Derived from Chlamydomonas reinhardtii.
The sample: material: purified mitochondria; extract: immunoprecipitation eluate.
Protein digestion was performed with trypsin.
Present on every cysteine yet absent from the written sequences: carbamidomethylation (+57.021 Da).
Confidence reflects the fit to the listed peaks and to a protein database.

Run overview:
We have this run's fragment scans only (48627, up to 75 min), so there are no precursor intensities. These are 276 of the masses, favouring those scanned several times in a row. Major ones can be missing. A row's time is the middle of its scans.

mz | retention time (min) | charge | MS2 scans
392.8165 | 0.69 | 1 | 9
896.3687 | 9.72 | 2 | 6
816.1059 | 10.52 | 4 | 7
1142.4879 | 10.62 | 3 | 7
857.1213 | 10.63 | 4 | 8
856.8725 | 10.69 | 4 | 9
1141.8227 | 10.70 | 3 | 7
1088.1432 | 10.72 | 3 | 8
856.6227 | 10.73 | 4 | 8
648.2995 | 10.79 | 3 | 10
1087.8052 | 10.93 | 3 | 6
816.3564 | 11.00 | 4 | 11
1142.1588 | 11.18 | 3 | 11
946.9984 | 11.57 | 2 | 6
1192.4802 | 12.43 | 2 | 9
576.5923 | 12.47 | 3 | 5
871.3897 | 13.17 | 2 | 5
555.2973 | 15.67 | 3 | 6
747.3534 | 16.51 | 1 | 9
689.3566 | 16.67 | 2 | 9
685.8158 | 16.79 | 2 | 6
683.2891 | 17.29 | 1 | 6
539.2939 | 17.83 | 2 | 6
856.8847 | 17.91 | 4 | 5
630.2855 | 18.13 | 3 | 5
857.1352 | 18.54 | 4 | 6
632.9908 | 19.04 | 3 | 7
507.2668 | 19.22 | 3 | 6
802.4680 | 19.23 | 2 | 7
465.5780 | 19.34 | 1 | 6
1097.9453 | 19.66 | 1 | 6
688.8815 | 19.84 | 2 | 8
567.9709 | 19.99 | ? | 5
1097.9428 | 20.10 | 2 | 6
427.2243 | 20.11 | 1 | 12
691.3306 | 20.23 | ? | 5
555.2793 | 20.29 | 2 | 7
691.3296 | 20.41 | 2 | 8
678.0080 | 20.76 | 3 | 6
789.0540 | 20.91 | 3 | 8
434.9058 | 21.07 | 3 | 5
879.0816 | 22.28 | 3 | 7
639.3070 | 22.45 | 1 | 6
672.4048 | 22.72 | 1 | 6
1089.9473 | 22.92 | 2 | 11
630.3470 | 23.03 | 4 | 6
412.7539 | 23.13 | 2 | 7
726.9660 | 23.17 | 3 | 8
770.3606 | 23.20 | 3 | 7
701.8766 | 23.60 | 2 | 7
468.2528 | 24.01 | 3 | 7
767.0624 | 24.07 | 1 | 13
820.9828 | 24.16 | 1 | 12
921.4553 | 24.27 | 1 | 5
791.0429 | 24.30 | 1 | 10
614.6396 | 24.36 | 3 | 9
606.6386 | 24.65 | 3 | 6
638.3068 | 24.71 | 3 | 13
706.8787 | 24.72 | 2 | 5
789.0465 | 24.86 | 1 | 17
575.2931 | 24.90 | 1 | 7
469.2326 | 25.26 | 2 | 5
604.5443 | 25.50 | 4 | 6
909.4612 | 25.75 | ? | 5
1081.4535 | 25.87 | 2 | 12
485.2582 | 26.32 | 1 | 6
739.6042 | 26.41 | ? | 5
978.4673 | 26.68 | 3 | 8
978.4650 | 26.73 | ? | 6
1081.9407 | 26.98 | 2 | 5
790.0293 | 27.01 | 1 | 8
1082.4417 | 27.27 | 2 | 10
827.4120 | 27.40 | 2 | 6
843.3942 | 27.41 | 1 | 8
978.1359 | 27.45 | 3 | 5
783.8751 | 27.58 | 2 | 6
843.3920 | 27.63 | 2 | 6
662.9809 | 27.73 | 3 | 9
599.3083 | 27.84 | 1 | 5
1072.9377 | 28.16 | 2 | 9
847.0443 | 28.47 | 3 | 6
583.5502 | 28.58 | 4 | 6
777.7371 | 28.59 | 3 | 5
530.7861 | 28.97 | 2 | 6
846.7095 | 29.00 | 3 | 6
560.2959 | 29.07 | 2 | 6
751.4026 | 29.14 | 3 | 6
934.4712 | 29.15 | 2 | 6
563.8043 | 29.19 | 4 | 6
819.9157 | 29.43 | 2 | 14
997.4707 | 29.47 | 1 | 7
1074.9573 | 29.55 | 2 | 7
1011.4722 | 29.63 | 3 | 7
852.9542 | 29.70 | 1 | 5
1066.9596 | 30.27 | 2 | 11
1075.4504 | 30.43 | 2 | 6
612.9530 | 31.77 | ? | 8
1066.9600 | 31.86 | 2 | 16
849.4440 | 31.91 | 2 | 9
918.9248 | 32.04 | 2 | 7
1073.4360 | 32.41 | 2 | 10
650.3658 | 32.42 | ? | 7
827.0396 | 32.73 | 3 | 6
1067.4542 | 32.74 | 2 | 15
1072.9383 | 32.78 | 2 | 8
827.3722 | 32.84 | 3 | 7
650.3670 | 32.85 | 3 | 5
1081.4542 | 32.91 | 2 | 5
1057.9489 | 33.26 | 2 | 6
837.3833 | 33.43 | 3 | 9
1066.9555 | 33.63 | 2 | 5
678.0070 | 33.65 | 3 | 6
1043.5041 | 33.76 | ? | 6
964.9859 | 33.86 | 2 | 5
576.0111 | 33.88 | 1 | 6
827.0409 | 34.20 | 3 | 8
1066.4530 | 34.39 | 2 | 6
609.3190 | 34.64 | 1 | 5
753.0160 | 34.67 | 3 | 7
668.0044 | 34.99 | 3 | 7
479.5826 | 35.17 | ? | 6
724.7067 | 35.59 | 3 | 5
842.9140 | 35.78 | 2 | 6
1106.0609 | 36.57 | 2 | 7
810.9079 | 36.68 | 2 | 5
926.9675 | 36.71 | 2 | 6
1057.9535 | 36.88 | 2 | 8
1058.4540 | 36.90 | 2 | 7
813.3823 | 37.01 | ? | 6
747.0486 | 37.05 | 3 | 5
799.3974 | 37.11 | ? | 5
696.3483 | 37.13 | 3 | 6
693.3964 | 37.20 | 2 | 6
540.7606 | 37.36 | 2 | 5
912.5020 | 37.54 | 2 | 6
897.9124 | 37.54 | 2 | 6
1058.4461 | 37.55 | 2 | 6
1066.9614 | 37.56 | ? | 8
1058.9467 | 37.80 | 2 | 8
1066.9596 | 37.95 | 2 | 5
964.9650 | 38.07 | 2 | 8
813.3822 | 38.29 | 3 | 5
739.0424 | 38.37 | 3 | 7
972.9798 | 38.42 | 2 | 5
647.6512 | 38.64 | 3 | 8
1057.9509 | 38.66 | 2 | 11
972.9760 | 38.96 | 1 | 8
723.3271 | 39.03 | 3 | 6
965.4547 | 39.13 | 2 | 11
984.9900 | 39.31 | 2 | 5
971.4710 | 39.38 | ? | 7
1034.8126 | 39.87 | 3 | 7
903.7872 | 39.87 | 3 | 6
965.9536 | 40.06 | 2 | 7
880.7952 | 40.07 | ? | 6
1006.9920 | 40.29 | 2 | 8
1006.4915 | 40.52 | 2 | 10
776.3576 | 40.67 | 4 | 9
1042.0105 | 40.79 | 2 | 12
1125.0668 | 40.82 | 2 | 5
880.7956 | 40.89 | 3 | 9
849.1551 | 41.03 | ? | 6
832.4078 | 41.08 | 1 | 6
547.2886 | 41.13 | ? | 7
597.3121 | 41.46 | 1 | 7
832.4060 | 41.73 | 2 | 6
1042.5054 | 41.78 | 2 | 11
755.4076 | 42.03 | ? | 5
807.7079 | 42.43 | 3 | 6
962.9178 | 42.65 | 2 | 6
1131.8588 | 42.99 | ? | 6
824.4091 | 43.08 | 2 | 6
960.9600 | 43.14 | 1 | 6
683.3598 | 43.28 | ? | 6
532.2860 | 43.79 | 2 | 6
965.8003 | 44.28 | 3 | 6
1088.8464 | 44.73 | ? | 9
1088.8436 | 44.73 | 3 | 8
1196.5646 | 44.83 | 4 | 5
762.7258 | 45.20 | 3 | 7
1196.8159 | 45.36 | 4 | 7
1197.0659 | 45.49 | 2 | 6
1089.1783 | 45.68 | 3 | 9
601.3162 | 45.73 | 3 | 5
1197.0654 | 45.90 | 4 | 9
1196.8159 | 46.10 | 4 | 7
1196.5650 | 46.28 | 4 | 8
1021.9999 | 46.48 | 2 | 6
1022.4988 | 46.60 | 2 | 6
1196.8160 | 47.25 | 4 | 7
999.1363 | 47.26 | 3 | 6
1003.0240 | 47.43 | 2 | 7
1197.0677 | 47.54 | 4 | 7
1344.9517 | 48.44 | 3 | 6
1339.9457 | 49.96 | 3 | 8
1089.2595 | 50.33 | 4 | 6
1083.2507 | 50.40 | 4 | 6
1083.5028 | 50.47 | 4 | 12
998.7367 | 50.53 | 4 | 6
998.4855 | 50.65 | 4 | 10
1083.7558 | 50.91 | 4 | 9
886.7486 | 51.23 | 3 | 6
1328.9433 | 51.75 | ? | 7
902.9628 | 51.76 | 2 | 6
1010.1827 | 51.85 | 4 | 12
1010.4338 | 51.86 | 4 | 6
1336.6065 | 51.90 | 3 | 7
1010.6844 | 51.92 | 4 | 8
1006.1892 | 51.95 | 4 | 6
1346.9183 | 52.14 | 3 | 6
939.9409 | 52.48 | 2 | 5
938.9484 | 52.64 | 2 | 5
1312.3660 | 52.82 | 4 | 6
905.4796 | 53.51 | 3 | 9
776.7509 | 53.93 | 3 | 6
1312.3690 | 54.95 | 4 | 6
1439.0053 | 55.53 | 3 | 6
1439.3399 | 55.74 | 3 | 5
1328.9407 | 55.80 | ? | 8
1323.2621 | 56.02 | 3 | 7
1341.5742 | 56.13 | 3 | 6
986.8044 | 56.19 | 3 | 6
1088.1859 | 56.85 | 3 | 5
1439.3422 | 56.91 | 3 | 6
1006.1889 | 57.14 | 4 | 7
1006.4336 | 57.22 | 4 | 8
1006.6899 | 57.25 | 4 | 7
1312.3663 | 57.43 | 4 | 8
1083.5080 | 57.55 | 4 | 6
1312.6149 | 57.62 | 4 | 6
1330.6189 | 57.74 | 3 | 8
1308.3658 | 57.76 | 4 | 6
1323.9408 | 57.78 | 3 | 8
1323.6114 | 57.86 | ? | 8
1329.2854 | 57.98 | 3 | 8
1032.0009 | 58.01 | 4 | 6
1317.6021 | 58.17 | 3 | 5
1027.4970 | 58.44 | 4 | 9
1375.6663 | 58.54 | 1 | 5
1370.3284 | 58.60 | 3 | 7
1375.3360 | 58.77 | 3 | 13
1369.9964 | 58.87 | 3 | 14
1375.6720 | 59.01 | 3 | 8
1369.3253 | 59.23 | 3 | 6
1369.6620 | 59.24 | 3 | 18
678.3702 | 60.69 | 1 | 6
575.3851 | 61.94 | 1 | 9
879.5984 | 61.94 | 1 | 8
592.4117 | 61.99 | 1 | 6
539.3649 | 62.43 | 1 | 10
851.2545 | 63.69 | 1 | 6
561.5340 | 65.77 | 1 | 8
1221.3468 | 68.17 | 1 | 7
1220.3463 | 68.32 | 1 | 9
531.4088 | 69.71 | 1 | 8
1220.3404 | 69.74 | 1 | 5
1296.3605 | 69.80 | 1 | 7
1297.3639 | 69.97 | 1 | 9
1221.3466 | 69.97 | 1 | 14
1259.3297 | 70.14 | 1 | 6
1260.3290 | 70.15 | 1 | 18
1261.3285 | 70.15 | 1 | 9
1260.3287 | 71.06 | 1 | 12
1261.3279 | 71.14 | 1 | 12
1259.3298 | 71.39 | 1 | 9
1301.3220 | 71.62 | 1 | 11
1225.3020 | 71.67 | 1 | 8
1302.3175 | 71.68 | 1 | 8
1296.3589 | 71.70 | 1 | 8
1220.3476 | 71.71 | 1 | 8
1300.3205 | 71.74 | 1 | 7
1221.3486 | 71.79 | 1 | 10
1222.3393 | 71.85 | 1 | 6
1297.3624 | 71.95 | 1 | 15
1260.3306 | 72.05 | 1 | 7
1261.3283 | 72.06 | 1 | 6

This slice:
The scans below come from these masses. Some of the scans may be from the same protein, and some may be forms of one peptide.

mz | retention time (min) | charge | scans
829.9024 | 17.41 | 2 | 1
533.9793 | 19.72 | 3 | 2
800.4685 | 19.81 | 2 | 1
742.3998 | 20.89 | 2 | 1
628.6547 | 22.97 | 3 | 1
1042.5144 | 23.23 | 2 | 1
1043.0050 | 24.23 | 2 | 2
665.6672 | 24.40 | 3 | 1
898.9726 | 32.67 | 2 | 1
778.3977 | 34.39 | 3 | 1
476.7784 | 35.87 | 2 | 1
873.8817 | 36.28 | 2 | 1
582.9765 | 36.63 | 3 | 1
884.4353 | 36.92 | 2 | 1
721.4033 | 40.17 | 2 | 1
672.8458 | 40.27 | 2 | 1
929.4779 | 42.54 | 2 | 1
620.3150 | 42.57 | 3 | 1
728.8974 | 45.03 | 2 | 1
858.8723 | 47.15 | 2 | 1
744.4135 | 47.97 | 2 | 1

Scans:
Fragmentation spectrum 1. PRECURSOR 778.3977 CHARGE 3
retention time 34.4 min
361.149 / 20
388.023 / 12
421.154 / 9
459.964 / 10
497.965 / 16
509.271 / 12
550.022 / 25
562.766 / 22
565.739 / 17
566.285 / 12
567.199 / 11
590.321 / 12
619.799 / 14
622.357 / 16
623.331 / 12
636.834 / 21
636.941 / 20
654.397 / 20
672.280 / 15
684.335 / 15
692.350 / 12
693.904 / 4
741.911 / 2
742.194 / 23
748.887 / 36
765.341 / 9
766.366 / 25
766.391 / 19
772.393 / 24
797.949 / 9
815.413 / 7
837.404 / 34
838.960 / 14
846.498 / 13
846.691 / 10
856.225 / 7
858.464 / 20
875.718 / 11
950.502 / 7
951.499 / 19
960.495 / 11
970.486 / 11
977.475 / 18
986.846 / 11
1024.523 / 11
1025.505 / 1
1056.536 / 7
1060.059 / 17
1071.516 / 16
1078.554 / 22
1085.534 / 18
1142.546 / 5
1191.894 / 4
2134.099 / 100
Sequence: AQSGAEERIAELQLAEQQSFK
Confidence: good
Ion assignments:
509.27,y4
766.37,y6
837.40,y7
950.50,y8
1078.55,y9
2134.10,y19
1142.55,b11
692.35,b13++
748.89,b14++
951.50,y16-NH3++
562.77,b11-H2O++
619.80,b12-NH3++
1085.53,b20-NH3++
772.39,precursor-H2O+++

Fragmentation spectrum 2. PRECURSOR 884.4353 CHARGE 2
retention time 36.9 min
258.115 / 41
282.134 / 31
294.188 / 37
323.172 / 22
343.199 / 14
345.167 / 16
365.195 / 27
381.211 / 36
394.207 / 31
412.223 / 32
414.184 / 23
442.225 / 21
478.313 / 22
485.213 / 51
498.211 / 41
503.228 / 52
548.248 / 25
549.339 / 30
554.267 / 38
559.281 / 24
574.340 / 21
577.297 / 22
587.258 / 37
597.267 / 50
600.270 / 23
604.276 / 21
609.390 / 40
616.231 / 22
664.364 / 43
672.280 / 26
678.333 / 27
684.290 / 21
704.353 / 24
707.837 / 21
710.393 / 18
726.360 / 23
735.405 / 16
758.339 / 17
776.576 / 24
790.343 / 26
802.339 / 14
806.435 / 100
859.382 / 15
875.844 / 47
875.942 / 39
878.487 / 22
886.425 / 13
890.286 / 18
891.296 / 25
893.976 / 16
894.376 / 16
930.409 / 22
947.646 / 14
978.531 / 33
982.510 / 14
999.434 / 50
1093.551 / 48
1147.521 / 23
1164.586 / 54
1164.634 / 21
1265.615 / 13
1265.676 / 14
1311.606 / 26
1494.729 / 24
Sequence: CLASATADTAAADAAIFK
Confidence: firm
Ion assignments:
549.34,y5
664.36,y6
735.41,y7
806.44,y8
978.53,y10
1093.55,y11
1164.59,y12
1265.62,y13
1494.73,y16
503.23,b5
604.28,b6
790.34,b8
414.18,b4-H2O
485.21,b5-H2O
343.20,int(LASA)

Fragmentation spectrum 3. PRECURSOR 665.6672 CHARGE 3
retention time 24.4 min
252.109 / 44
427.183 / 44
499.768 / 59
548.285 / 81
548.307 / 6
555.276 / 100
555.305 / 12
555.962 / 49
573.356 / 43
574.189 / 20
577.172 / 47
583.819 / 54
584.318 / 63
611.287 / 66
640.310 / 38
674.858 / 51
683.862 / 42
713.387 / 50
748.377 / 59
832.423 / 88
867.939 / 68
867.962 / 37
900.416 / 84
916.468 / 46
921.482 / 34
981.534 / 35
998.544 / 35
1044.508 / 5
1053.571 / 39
Sequence: YPAPAEEAAPPAAADLRER
Confidence: firm
Ion assignments:
573.36,y4
998.54,y9
499.77,y9++
548.31,y10++
583.82,y11++
683.86,y13++
748.38,y14++
832.42,y16++
867.94,y17++
916.47,y18++
900.42,b9
674.86,y13-H2O++
611.29,b6-H2O
427.18,int(PAEE)
584.32,y11++ 13C

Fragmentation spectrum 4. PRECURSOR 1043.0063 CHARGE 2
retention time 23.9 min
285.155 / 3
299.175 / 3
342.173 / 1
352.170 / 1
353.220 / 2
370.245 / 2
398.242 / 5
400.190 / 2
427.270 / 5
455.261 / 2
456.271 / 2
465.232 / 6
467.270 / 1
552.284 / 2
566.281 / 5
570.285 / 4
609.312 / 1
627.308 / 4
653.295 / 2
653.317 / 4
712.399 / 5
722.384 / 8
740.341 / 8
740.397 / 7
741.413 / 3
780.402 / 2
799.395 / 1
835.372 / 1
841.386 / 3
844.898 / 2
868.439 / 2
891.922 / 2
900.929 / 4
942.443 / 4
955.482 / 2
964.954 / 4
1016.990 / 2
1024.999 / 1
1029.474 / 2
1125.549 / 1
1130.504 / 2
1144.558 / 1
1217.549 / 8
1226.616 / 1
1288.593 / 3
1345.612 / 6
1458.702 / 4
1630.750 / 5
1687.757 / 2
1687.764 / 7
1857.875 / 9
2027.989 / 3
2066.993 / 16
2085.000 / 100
Sequence: GVAGLGN[Deamidated]GLGASTSTTSSTSGSSK
Confidence: firm
Ion assignments:
465.23,y5
566.28,y6
653.32,y7
740.34,y8
841.39,y9
942.44,y10
1029.47,y11
1130.50,y12
1217.55,y13
1288.59,y14
1345.61,y15
1458.70,y16
1630.75,y18
1687.76,y19
900.93,y20++
1857.88,y21
964.95,y22++
2027.99,y23
285.16,b4
398.24,b5
455.26,b6
570.29,b7
627.31,b8
740.40,b9
868.44,b11
955.48,b12
835.37,y19-H2O++
891.92,y20-H2O++
552.28,b7-H2O
722.38,b9-H2O
780.40,b10-NH3
1125.55,b14-H2O
1226.62,b15-H2O
370.25,a5
427.27,a6
712.40,a9
2085.00,precursor
299.18,int(AGLG)

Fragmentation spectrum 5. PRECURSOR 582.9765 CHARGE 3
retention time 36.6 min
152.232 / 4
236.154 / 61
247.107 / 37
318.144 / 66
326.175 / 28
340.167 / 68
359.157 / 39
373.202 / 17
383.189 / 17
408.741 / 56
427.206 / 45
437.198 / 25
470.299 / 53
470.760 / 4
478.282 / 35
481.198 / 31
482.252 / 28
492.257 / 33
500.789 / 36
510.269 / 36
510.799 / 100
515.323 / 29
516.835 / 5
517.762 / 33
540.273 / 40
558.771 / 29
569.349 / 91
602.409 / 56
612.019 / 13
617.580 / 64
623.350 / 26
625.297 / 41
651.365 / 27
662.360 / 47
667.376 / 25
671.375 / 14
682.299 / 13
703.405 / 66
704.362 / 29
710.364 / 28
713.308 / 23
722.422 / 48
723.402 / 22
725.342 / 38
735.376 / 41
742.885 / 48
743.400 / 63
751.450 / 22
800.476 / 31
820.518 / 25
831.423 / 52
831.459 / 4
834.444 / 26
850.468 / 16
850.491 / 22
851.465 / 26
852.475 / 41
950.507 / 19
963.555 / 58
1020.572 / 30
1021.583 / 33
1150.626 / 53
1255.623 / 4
Sequence: VYYTAEGLGAVLHPEK
Confidence: firm
Ion assignments:
373.20,y3
510.27,y4
623.35,y5
722.42,y6
850.47,y8
963.56,y9
1020.57,y10
510.80,y10++
742.89,y14++
492.26,y4-H2O
1021.58,y10 13C

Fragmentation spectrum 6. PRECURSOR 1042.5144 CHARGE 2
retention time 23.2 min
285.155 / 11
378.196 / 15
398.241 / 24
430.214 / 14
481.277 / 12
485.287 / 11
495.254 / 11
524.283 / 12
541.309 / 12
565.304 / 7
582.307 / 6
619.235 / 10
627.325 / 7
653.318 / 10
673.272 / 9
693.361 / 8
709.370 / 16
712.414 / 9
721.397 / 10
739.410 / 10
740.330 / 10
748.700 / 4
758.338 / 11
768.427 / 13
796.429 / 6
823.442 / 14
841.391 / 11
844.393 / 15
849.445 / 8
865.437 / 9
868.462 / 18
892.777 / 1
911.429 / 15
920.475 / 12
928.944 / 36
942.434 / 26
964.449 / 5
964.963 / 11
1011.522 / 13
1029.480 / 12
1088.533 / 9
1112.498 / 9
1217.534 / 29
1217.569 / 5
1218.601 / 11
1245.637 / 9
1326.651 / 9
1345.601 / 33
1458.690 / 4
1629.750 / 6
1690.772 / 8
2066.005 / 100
Against scan 4, the neutral mass is about 0.98 Da lighter. Shared peaks include that scan's y7, y8, y9, y10, y11, y13, y15 and y16. Shifted by that mass, divided by the ion's charge: that scan's b9 to 739.41, y18 to 1629.75, y22++ to 964.45.
Sequence: GVAGLGNGLGASTSTTSSTSGSSK
Confidence: firm
Ion assignments:
378.20,y4
653.32,y7
740.33,y8
841.39,y9
942.43,y10
1029.48,y11
1217.53,y13
1345.60,y15
1458.69,y16
1629.75,y18
928.94,y21++
964.45,y22++
285.16,b4
398.24,b5
739.41,b9
796.43,b10
1112.50,y12-H2O
721.40,b9-H2O
849.45,b11-H2O
1326.65,b16-H2O

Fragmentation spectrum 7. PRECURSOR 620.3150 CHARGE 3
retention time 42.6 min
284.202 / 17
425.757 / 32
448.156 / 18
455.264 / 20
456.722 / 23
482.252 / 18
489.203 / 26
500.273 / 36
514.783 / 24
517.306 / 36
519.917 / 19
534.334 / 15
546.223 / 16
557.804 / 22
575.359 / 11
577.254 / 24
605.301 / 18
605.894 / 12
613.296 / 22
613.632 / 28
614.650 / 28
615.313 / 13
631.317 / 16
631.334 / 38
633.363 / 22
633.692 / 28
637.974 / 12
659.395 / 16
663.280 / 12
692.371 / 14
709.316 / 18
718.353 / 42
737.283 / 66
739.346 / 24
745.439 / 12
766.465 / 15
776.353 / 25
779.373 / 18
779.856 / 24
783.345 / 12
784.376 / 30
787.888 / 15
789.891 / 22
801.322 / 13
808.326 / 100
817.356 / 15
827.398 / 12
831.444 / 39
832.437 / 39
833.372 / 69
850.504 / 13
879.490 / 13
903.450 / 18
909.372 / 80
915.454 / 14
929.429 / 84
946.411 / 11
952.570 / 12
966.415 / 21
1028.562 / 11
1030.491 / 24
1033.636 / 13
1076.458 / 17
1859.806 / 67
Sequence: LAVPLDLQVTACDADTR with an M+1 precursor
Confidence: good
Ion assignments:
577.25,y5
737.28,y6
808.33,y7
909.37,y8
739.35,y13++
787.89,y14++
284.20,b3
850.50,b8
779.37,y14-NH3++

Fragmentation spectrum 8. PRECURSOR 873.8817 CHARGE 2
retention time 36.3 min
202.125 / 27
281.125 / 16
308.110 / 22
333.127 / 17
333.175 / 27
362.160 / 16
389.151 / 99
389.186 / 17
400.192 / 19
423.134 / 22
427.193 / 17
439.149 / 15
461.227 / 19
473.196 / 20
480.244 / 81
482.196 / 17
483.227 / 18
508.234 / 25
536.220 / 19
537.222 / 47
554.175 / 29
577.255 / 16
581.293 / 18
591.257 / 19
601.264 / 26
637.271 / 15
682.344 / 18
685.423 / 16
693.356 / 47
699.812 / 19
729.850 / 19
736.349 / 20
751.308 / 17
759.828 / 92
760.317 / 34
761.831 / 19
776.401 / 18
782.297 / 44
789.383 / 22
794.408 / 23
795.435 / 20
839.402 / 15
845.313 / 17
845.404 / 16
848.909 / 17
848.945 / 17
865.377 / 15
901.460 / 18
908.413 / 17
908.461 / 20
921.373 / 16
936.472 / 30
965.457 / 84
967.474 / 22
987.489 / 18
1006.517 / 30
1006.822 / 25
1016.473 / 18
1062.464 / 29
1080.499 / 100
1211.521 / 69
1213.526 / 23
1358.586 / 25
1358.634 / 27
Sequence: IDCFMDGNTNVFGEK
Confidence: firm
Ion assignments:
333.18,y3
480.24,y4
693.36,y6
794.41,y7
908.46,y8
965.46,y9
1080.50,y10
1211.52,y11
1358.59,y12
759.83,y13++
389.15,b3
536.22,b4
782.30,b6
776.40,y7-H2O
389.19,y7-NH3++
1062.46,y10-H2O
751.31,y13-NH3++
865.38,precursor-NH3++
308.11,int(CF)
423.13,int(DCF)
439.15,int(CFM)
554.18,int(DCFM)

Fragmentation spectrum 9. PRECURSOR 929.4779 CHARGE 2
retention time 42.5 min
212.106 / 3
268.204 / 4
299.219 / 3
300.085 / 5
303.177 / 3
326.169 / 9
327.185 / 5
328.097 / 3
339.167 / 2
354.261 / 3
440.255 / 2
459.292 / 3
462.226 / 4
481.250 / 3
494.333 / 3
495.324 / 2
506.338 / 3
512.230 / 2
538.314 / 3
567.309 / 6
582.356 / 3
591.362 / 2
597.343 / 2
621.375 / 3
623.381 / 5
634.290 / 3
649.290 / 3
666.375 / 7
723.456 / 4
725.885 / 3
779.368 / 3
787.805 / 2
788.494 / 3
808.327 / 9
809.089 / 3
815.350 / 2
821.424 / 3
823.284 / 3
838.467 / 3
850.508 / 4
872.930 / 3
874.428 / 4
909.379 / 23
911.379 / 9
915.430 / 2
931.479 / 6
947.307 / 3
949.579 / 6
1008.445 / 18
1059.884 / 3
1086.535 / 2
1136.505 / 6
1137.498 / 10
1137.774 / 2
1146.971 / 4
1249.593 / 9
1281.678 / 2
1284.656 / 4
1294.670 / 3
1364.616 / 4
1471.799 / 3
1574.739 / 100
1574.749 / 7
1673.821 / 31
Sequence: LAVPLDLQVTACDADTR
Confidence: firm
Ion assignments:
462.23,y4
808.33,y7
909.38,y8
1008.45,y9
1136.51,y10
1249.59,y11
1364.62,y12
1574.75,y14
1673.82,y15
872.93,y16++
494.33,b5
850.51,b8
949.58,b9
1281.68,b12
779.37,y14-NH3++

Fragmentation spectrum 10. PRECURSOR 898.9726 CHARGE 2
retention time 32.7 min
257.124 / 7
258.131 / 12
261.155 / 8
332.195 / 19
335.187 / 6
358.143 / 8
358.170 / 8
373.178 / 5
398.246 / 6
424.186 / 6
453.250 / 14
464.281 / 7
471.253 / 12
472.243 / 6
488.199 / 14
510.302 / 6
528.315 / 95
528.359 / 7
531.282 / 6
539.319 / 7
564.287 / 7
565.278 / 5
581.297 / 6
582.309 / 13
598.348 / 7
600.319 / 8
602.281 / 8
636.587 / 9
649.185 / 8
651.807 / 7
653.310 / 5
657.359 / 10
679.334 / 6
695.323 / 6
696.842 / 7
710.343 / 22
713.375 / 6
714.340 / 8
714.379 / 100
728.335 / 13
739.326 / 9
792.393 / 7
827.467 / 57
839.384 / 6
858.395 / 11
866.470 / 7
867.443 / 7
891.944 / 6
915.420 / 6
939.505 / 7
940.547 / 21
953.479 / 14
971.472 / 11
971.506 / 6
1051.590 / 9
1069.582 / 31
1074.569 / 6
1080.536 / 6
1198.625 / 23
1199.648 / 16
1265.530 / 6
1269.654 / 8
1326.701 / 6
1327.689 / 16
Sequence: GAQLTQEELLGEPVAGGK
Confidence: firm
Ion assignments:
261.16,y3
332.20,y4
528.32,y6
657.36,y7
714.38,y8
827.47,y9
940.55,y10
1069.58,y11
1198.63,y12
1326.70,y13
257.12,b3
471.25,b5
1269.65,b12
1051.59,y11-H2O
453.25,b5-H2O
581.30,b6-H2O
710.34,b7-H2O
839.38,b8-H2O
472.24,int(LTQE)
488.20,int(TQEE)

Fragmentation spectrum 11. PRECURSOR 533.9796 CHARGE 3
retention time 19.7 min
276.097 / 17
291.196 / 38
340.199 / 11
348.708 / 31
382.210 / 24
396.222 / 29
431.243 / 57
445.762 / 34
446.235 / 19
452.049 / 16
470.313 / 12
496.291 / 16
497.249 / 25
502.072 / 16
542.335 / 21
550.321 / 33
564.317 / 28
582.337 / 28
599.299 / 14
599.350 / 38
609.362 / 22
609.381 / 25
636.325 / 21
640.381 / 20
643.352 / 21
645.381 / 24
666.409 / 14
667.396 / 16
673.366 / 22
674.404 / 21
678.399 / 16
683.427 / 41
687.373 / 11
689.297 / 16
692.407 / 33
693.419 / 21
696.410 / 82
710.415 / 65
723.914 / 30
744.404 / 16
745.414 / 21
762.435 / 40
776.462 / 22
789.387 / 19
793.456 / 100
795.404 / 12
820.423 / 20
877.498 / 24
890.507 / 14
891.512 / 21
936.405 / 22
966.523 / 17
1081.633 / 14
Sequence: AGAKPALTPPPPAAAAAK
Confidence: good
Ion assignments:
599.35,y7
696.41,y8
348.71,y8++
793.46,y9
890.51,y10
445.76,y10++
496.29,b6
609.38,b7
710.42,b8
582.34,y7-NH3
340.20,y8-NH3++
692.41,b8-H2O
382.21,int(PAAAA)

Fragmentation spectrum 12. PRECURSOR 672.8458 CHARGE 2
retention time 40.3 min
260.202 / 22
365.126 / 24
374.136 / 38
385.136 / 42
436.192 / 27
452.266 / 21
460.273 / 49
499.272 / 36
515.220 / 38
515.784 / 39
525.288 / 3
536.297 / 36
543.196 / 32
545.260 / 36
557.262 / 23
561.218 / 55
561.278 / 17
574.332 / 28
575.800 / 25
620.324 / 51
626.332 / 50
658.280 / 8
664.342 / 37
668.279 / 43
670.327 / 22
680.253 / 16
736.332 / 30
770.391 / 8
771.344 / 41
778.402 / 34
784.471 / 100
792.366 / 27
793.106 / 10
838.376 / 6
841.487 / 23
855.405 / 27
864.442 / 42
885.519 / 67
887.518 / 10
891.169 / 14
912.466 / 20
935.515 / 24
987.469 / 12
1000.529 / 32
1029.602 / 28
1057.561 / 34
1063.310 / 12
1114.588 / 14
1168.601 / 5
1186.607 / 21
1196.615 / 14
Sequence: SAEGDTPLGWALK
Confidence: firm
Ion assignments:
260.20,y2
574.33,y5
784.47,y7
885.52,y8
1000.53,y9
1057.56,y10
1186.61,y11
561.22,b6
658.28,b7
771.34,b8
1168.60,y11-H2O
620.32,y12-H2O++
543.20,b6-H2O
664.34,precursor-NH3++

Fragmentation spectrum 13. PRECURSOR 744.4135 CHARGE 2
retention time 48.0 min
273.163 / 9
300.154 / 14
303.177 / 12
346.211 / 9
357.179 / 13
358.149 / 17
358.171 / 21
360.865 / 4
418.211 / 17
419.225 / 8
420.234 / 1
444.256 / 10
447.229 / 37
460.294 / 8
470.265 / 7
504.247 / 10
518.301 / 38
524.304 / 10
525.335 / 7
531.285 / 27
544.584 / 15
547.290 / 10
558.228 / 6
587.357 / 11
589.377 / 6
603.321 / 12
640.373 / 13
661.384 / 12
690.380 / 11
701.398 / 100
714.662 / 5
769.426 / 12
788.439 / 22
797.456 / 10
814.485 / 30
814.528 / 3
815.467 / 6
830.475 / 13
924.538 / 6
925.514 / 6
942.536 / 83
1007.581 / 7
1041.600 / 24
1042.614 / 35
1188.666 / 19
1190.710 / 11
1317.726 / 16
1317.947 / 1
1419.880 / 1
Sequence: VAEFVQLGLLDAGR
Confidence: firm
Ion assignments:
303.18,y3
418.21,y4
531.29,y5
701.40,y7
814.49,y8
942.54,y9
1041.60,y10
1188.67,y11
1317.73,y12
300.15,b3
447.23,b4
797.46,y8-NH3
924.54,y9-H2O
925.51,y9-NH3
769.43,b7-H2O
357.18,int(LDAG)
504.25,int(EFVQ)

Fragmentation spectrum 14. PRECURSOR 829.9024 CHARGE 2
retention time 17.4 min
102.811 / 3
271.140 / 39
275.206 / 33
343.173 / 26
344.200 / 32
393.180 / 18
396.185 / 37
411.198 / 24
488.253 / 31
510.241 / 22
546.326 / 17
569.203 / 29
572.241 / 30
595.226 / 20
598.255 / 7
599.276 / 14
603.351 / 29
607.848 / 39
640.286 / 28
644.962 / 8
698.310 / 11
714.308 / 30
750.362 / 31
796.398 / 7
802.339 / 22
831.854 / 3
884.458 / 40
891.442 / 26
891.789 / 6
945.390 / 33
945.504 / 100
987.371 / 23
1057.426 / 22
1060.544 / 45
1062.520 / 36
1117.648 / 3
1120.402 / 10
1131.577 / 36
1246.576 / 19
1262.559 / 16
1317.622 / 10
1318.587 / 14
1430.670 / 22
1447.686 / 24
Sequence: AAAQADADGGDIGGGATIK
Confidence: good
Ion assignments:
546.33,y6
603.35,y7
945.50,y11
1060.54,y12
1131.58,y13
1246.58,y14
1317.62,y15
599.28,b7
714.31,b8
750.36,y17-NH3++
396.19,b5-NH3
271.14,int(AAQ)

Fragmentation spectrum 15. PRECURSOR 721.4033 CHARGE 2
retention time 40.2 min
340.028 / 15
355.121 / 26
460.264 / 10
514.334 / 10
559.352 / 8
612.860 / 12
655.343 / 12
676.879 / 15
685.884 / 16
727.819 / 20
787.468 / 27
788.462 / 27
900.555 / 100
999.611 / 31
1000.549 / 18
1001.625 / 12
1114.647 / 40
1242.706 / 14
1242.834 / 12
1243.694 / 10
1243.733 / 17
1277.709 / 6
Sequence: AQQDVLVESLAIR
Confidence: firm
Ion assignments:
559.35,y5
787.47,y7
900.56,y8
999.61,y9
1114.65,y10
1242.71,y11
685.88,y12++
655.34,b6
612.86,y11-H2O++
676.88,y12-H2O++

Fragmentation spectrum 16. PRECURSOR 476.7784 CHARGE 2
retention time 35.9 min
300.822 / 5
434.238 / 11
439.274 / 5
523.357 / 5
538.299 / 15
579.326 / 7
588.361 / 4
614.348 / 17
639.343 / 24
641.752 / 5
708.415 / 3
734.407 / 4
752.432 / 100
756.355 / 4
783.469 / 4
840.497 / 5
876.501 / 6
Sequence: SILTSYLR
Confidence: good
Ion assignments:
538.30,y4
639.34,y5
752.43,y6
434.24,y3-NH3
734.41,y6-H2O

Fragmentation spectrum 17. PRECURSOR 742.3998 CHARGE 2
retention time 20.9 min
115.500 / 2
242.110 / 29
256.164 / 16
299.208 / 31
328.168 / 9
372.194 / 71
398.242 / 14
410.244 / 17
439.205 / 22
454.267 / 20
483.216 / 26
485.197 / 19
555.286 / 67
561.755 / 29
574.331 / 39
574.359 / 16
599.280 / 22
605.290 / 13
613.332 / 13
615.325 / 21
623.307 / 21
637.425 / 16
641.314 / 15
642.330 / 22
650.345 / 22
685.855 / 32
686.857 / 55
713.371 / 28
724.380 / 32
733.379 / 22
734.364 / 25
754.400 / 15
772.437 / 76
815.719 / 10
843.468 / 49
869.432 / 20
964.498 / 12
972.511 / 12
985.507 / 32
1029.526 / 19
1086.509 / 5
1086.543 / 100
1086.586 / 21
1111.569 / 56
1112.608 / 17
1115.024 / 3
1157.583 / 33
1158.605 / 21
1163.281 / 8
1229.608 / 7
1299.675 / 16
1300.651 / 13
Sequence: LAAAAGGEAPTALNTR
Confidence: firm
Ion assignments:
574.33,y5
772.44,y7
843.47,y8
972.51,y9
1029.53,y10
1086.54,y11
1157.58,y12
1299.68,y14
650.35,y14++
685.86,y15++
256.16,b3
398.24,b5
641.31,b8
372.19,y3-H2O
623.31,b8-H2O
613.33,a8
733.38,precursor-H2O++

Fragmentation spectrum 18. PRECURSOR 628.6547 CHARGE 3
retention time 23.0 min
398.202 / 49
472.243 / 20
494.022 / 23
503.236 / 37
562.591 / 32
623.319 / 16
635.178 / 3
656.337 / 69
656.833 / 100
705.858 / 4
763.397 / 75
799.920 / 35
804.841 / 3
Sequence: SAEALTPDAPSRVDEVAR
Confidence: tentative
Ion assignments:
656.34,y12++
763.40,y14++
472.24,b5
705.86,b14++
656.83,y12++ 13C

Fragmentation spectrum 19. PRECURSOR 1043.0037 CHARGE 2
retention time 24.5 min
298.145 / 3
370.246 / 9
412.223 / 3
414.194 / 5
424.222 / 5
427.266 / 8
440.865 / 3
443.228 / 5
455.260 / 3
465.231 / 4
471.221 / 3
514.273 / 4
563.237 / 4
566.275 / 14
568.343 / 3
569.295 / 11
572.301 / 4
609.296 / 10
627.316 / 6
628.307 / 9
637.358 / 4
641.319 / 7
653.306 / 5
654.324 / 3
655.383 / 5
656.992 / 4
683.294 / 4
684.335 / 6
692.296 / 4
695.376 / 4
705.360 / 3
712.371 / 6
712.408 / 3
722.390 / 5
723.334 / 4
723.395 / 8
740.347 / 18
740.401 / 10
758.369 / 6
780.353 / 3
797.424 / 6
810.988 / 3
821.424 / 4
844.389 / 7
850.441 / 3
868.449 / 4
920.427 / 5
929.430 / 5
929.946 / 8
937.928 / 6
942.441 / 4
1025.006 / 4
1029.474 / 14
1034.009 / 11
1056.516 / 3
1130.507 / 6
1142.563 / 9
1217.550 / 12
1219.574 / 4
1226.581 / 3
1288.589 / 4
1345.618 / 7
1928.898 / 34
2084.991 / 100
Same precursor as scan 4. Shared peaks include scan 4's y7, y8, y10, y11, y12, y13, y14 and y15.
Sequence: GVAGLGN[Deamidated]GLGASTSTTSSTSGSSK
Confidence: good
Ion assignments:
465.23,y5
566.28,y6
653.31,y7
740.35,y8
942.44,y10
1029.47,y11
1130.51,y12
1217.55,y13
1288.59,y14
1345.62,y15
758.37,y17++
844.39,y19++
929.43,y21++
1928.90,y22
455.26,b6
627.32,b8
740.40,b9
797.42,b10
868.45,b11
1056.52,b13
920.43,y21-H2O++
609.30,b8-H2O
722.39,b9-H2O
850.44,b11-H2O
1226.58,b15-H2O
427.27,a6
1034.01,precursor-H2O++
2084.99,precursor

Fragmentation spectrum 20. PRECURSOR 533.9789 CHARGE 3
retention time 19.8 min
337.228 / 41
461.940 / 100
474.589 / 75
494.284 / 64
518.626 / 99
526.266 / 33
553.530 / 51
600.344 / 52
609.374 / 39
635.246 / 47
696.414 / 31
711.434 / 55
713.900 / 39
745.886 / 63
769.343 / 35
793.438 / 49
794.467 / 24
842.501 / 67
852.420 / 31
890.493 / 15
Same precursor as scan 11 and at about the same time. Recurring here: that scan's b7, y8 and y10.
Sequence: AGAKPALTPPPPAAAAAK
Confidence: tentative
Ion assignments:
696.41,y8
890.49,y10
609.37,b7

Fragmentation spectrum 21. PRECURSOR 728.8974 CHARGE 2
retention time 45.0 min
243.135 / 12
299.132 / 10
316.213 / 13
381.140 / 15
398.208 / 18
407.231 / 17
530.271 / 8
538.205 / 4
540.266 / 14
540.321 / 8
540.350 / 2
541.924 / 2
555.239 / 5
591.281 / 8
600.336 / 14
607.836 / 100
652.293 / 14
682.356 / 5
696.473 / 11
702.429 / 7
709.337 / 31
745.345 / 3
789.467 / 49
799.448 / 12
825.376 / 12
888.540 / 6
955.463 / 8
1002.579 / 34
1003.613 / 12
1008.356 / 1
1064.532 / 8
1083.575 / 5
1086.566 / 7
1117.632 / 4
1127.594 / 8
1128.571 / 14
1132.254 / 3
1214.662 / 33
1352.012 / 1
Sequence: ELPDNVSLTDIIK
Confidence: firm
Ion assignments:
702.43,y6
789.47,y7
888.54,y8
1002.58,y9
1117.63,y10
1214.66,y11
607.84,y11++
243.14,b2

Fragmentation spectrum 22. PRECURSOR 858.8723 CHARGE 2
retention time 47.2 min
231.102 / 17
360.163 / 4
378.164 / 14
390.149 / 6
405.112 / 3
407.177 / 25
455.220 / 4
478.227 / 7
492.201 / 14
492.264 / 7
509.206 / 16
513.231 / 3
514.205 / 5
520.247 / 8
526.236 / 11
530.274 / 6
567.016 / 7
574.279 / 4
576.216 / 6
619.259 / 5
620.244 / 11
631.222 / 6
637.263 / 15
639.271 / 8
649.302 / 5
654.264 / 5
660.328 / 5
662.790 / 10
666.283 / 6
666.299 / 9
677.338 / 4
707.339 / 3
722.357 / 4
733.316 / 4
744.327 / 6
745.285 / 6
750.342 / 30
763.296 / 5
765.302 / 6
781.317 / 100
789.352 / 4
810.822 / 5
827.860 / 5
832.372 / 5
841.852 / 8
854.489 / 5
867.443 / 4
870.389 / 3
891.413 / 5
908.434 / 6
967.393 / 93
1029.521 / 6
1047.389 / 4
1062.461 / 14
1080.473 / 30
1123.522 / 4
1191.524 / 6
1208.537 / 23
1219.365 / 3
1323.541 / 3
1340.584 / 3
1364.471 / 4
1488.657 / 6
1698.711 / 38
Sequence: TEFMQLWDGMESSR
Confidence: firm
Ion assignments:
478.23,y4
666.28,y6
781.32,y7
967.39,y8
1080.47,y9
1208.54,y10
231.10,b2
378.16,b3
509.21,b4
637.26,b5
750.34,b6
763.30,y7-H2O
1062.46,y9-H2O
1191.52,y10-NH3
619.26,b5-H2O
620.24,b5-NH3
733.32,b6-NH3
722.36,a6
407.18,int(FMQ)

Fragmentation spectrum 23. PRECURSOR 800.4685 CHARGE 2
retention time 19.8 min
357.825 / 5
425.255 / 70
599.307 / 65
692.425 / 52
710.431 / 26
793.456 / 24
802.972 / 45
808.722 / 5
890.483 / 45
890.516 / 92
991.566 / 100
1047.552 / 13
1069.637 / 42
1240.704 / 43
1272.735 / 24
Same neutral mass as scan 11, in a different charge state and at about the same time. Recurring here: that scan's b8, y9 and y10.
Sequence: AGAKPALTPPPPAAAAAK
Confidence: good
Ion assignments:
793.46,y9
890.52,y10
991.57,y11
1272.74,y14
425.26,b5
710.43,b8
1240.70,b14
692.43,b8-H2O

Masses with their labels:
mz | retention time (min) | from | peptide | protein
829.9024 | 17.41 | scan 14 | AAAQADADGGDIGGGATIK | Flagellar associated protein (A0A2K3CXH6)
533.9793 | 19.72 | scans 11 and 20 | AGAKPALTPPPPAAAAAK | AAA+ ATPase domain-containing protein (A0A2K3D0B8)
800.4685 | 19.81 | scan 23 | AGAKPALTPPPPAAAAAK | AAA+ ATPase domain-containing protein (A0A2K3D0B8)
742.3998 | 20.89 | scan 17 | LAAAAGGEAPTALNTR | Flagellar associated protein (A0A2K3CXH6)
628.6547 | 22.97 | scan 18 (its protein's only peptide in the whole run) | SAEALTPDAPSRVDEVAR (uncertain) | Conserved oligomeric Golgi complex subunit 6 (A0A2K3D0V0), if the peptide is right (rests on one peptide)
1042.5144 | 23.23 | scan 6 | GVAGLGNGLGASTSTTSSTSGSSK | AAA+ ATPase domain-containing protein (A0A2K3D0B8)
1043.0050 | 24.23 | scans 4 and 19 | GVAGLGN[Deamidated]GLGASTSTTSSTSGSSK | AAA+ ATPase domain-containing protein (A0A2K3D0B8)
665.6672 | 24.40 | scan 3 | YPAPAEEAAPPAAADLRER | Flagellar associated protein (A0A2K3CXH6)
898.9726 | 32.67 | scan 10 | GAQLTQEELLGEPVAGGK | YdbS-like PH domain-containing protein (A0A2K3DG80)
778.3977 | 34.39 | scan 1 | AQSGAEERIAELQLAEQQSFK | Uncharacterized protein (A8IAV8)
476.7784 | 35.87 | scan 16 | SILTSYLR | AAA+ ATPase domain-containing protein (A0A2K3D0B8)
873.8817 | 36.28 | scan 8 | IDCFMDGNTNVFGEK | Nucleolar protein 56 (A0A2K3D4E7)
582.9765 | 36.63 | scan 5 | VYYTAEGLGAVLHPEK | Large ribosomal subunit protein uL15/eL18 domain-containing protein (A0A2K3D8F3)
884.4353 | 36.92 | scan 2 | CLASATADTAAADAAIFK | Flagellar associated protein (A0A2K3CXH6)
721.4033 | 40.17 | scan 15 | AQQDVLVESLAIR | Uncharacterized protein (A0A2K3E8B1)
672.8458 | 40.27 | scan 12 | SAEGDTPLGWALK | Flagellar associated protein (A0A2K3CXH6)
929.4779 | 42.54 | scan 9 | LAVPLDLQVTACDADTR | Large ribosomal subunit protein uL15/eL18 domain-containing protein (A0A2K3D8F3)
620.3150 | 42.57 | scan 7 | LAVPLDLQVTACDADTR with an M+1 precursor | Large ribosomal subunit protein uL15/eL18 domain-containing protein (A0A2K3D8F3)
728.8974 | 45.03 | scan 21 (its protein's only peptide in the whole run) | ELPDNVSLTDIIK | des6 (rests on one peptide)
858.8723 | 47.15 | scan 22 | TEFMQLWDGMESSR | AAA+ ATPase domain-containing protein (A0A2K3D0B8)
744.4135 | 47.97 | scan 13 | VAEFVQLGLLDAGR | Large ribosomal subunit protein uL15/eL18 domain-containing protein (A0A2K3D8F3)

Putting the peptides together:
- Scans 2, 3, 12, 14 and 17: 5 peptides of Flagellar associated protein (CHLRE_14g614850v5, A0A2K3CXH6). These scans cover residues 193-221, 448-465, 747-765 and 1282-1300 of its 2057 residues.
- Scans 4, 6, 11, 16, 19, 22 and 23: 4 peptides of AAA+ ATPase domain-containing protein (CHLRE_13g580050v5, A0A2K3D0B8). These scans cover residues 208-221, 261-268, 320-343 and 355-372 of its 502 residues. Scan 20 may belong here too.
- Scans 5, 7, 9 and 13: 3 peptides of Large ribosomal subunit protein uL15/eL18 domain-containing protein (CHLRE_11g476800v5, A0A2K3D8F3). These scans cover residues 194-207, 236-252 and 265-280 of its 337 residues.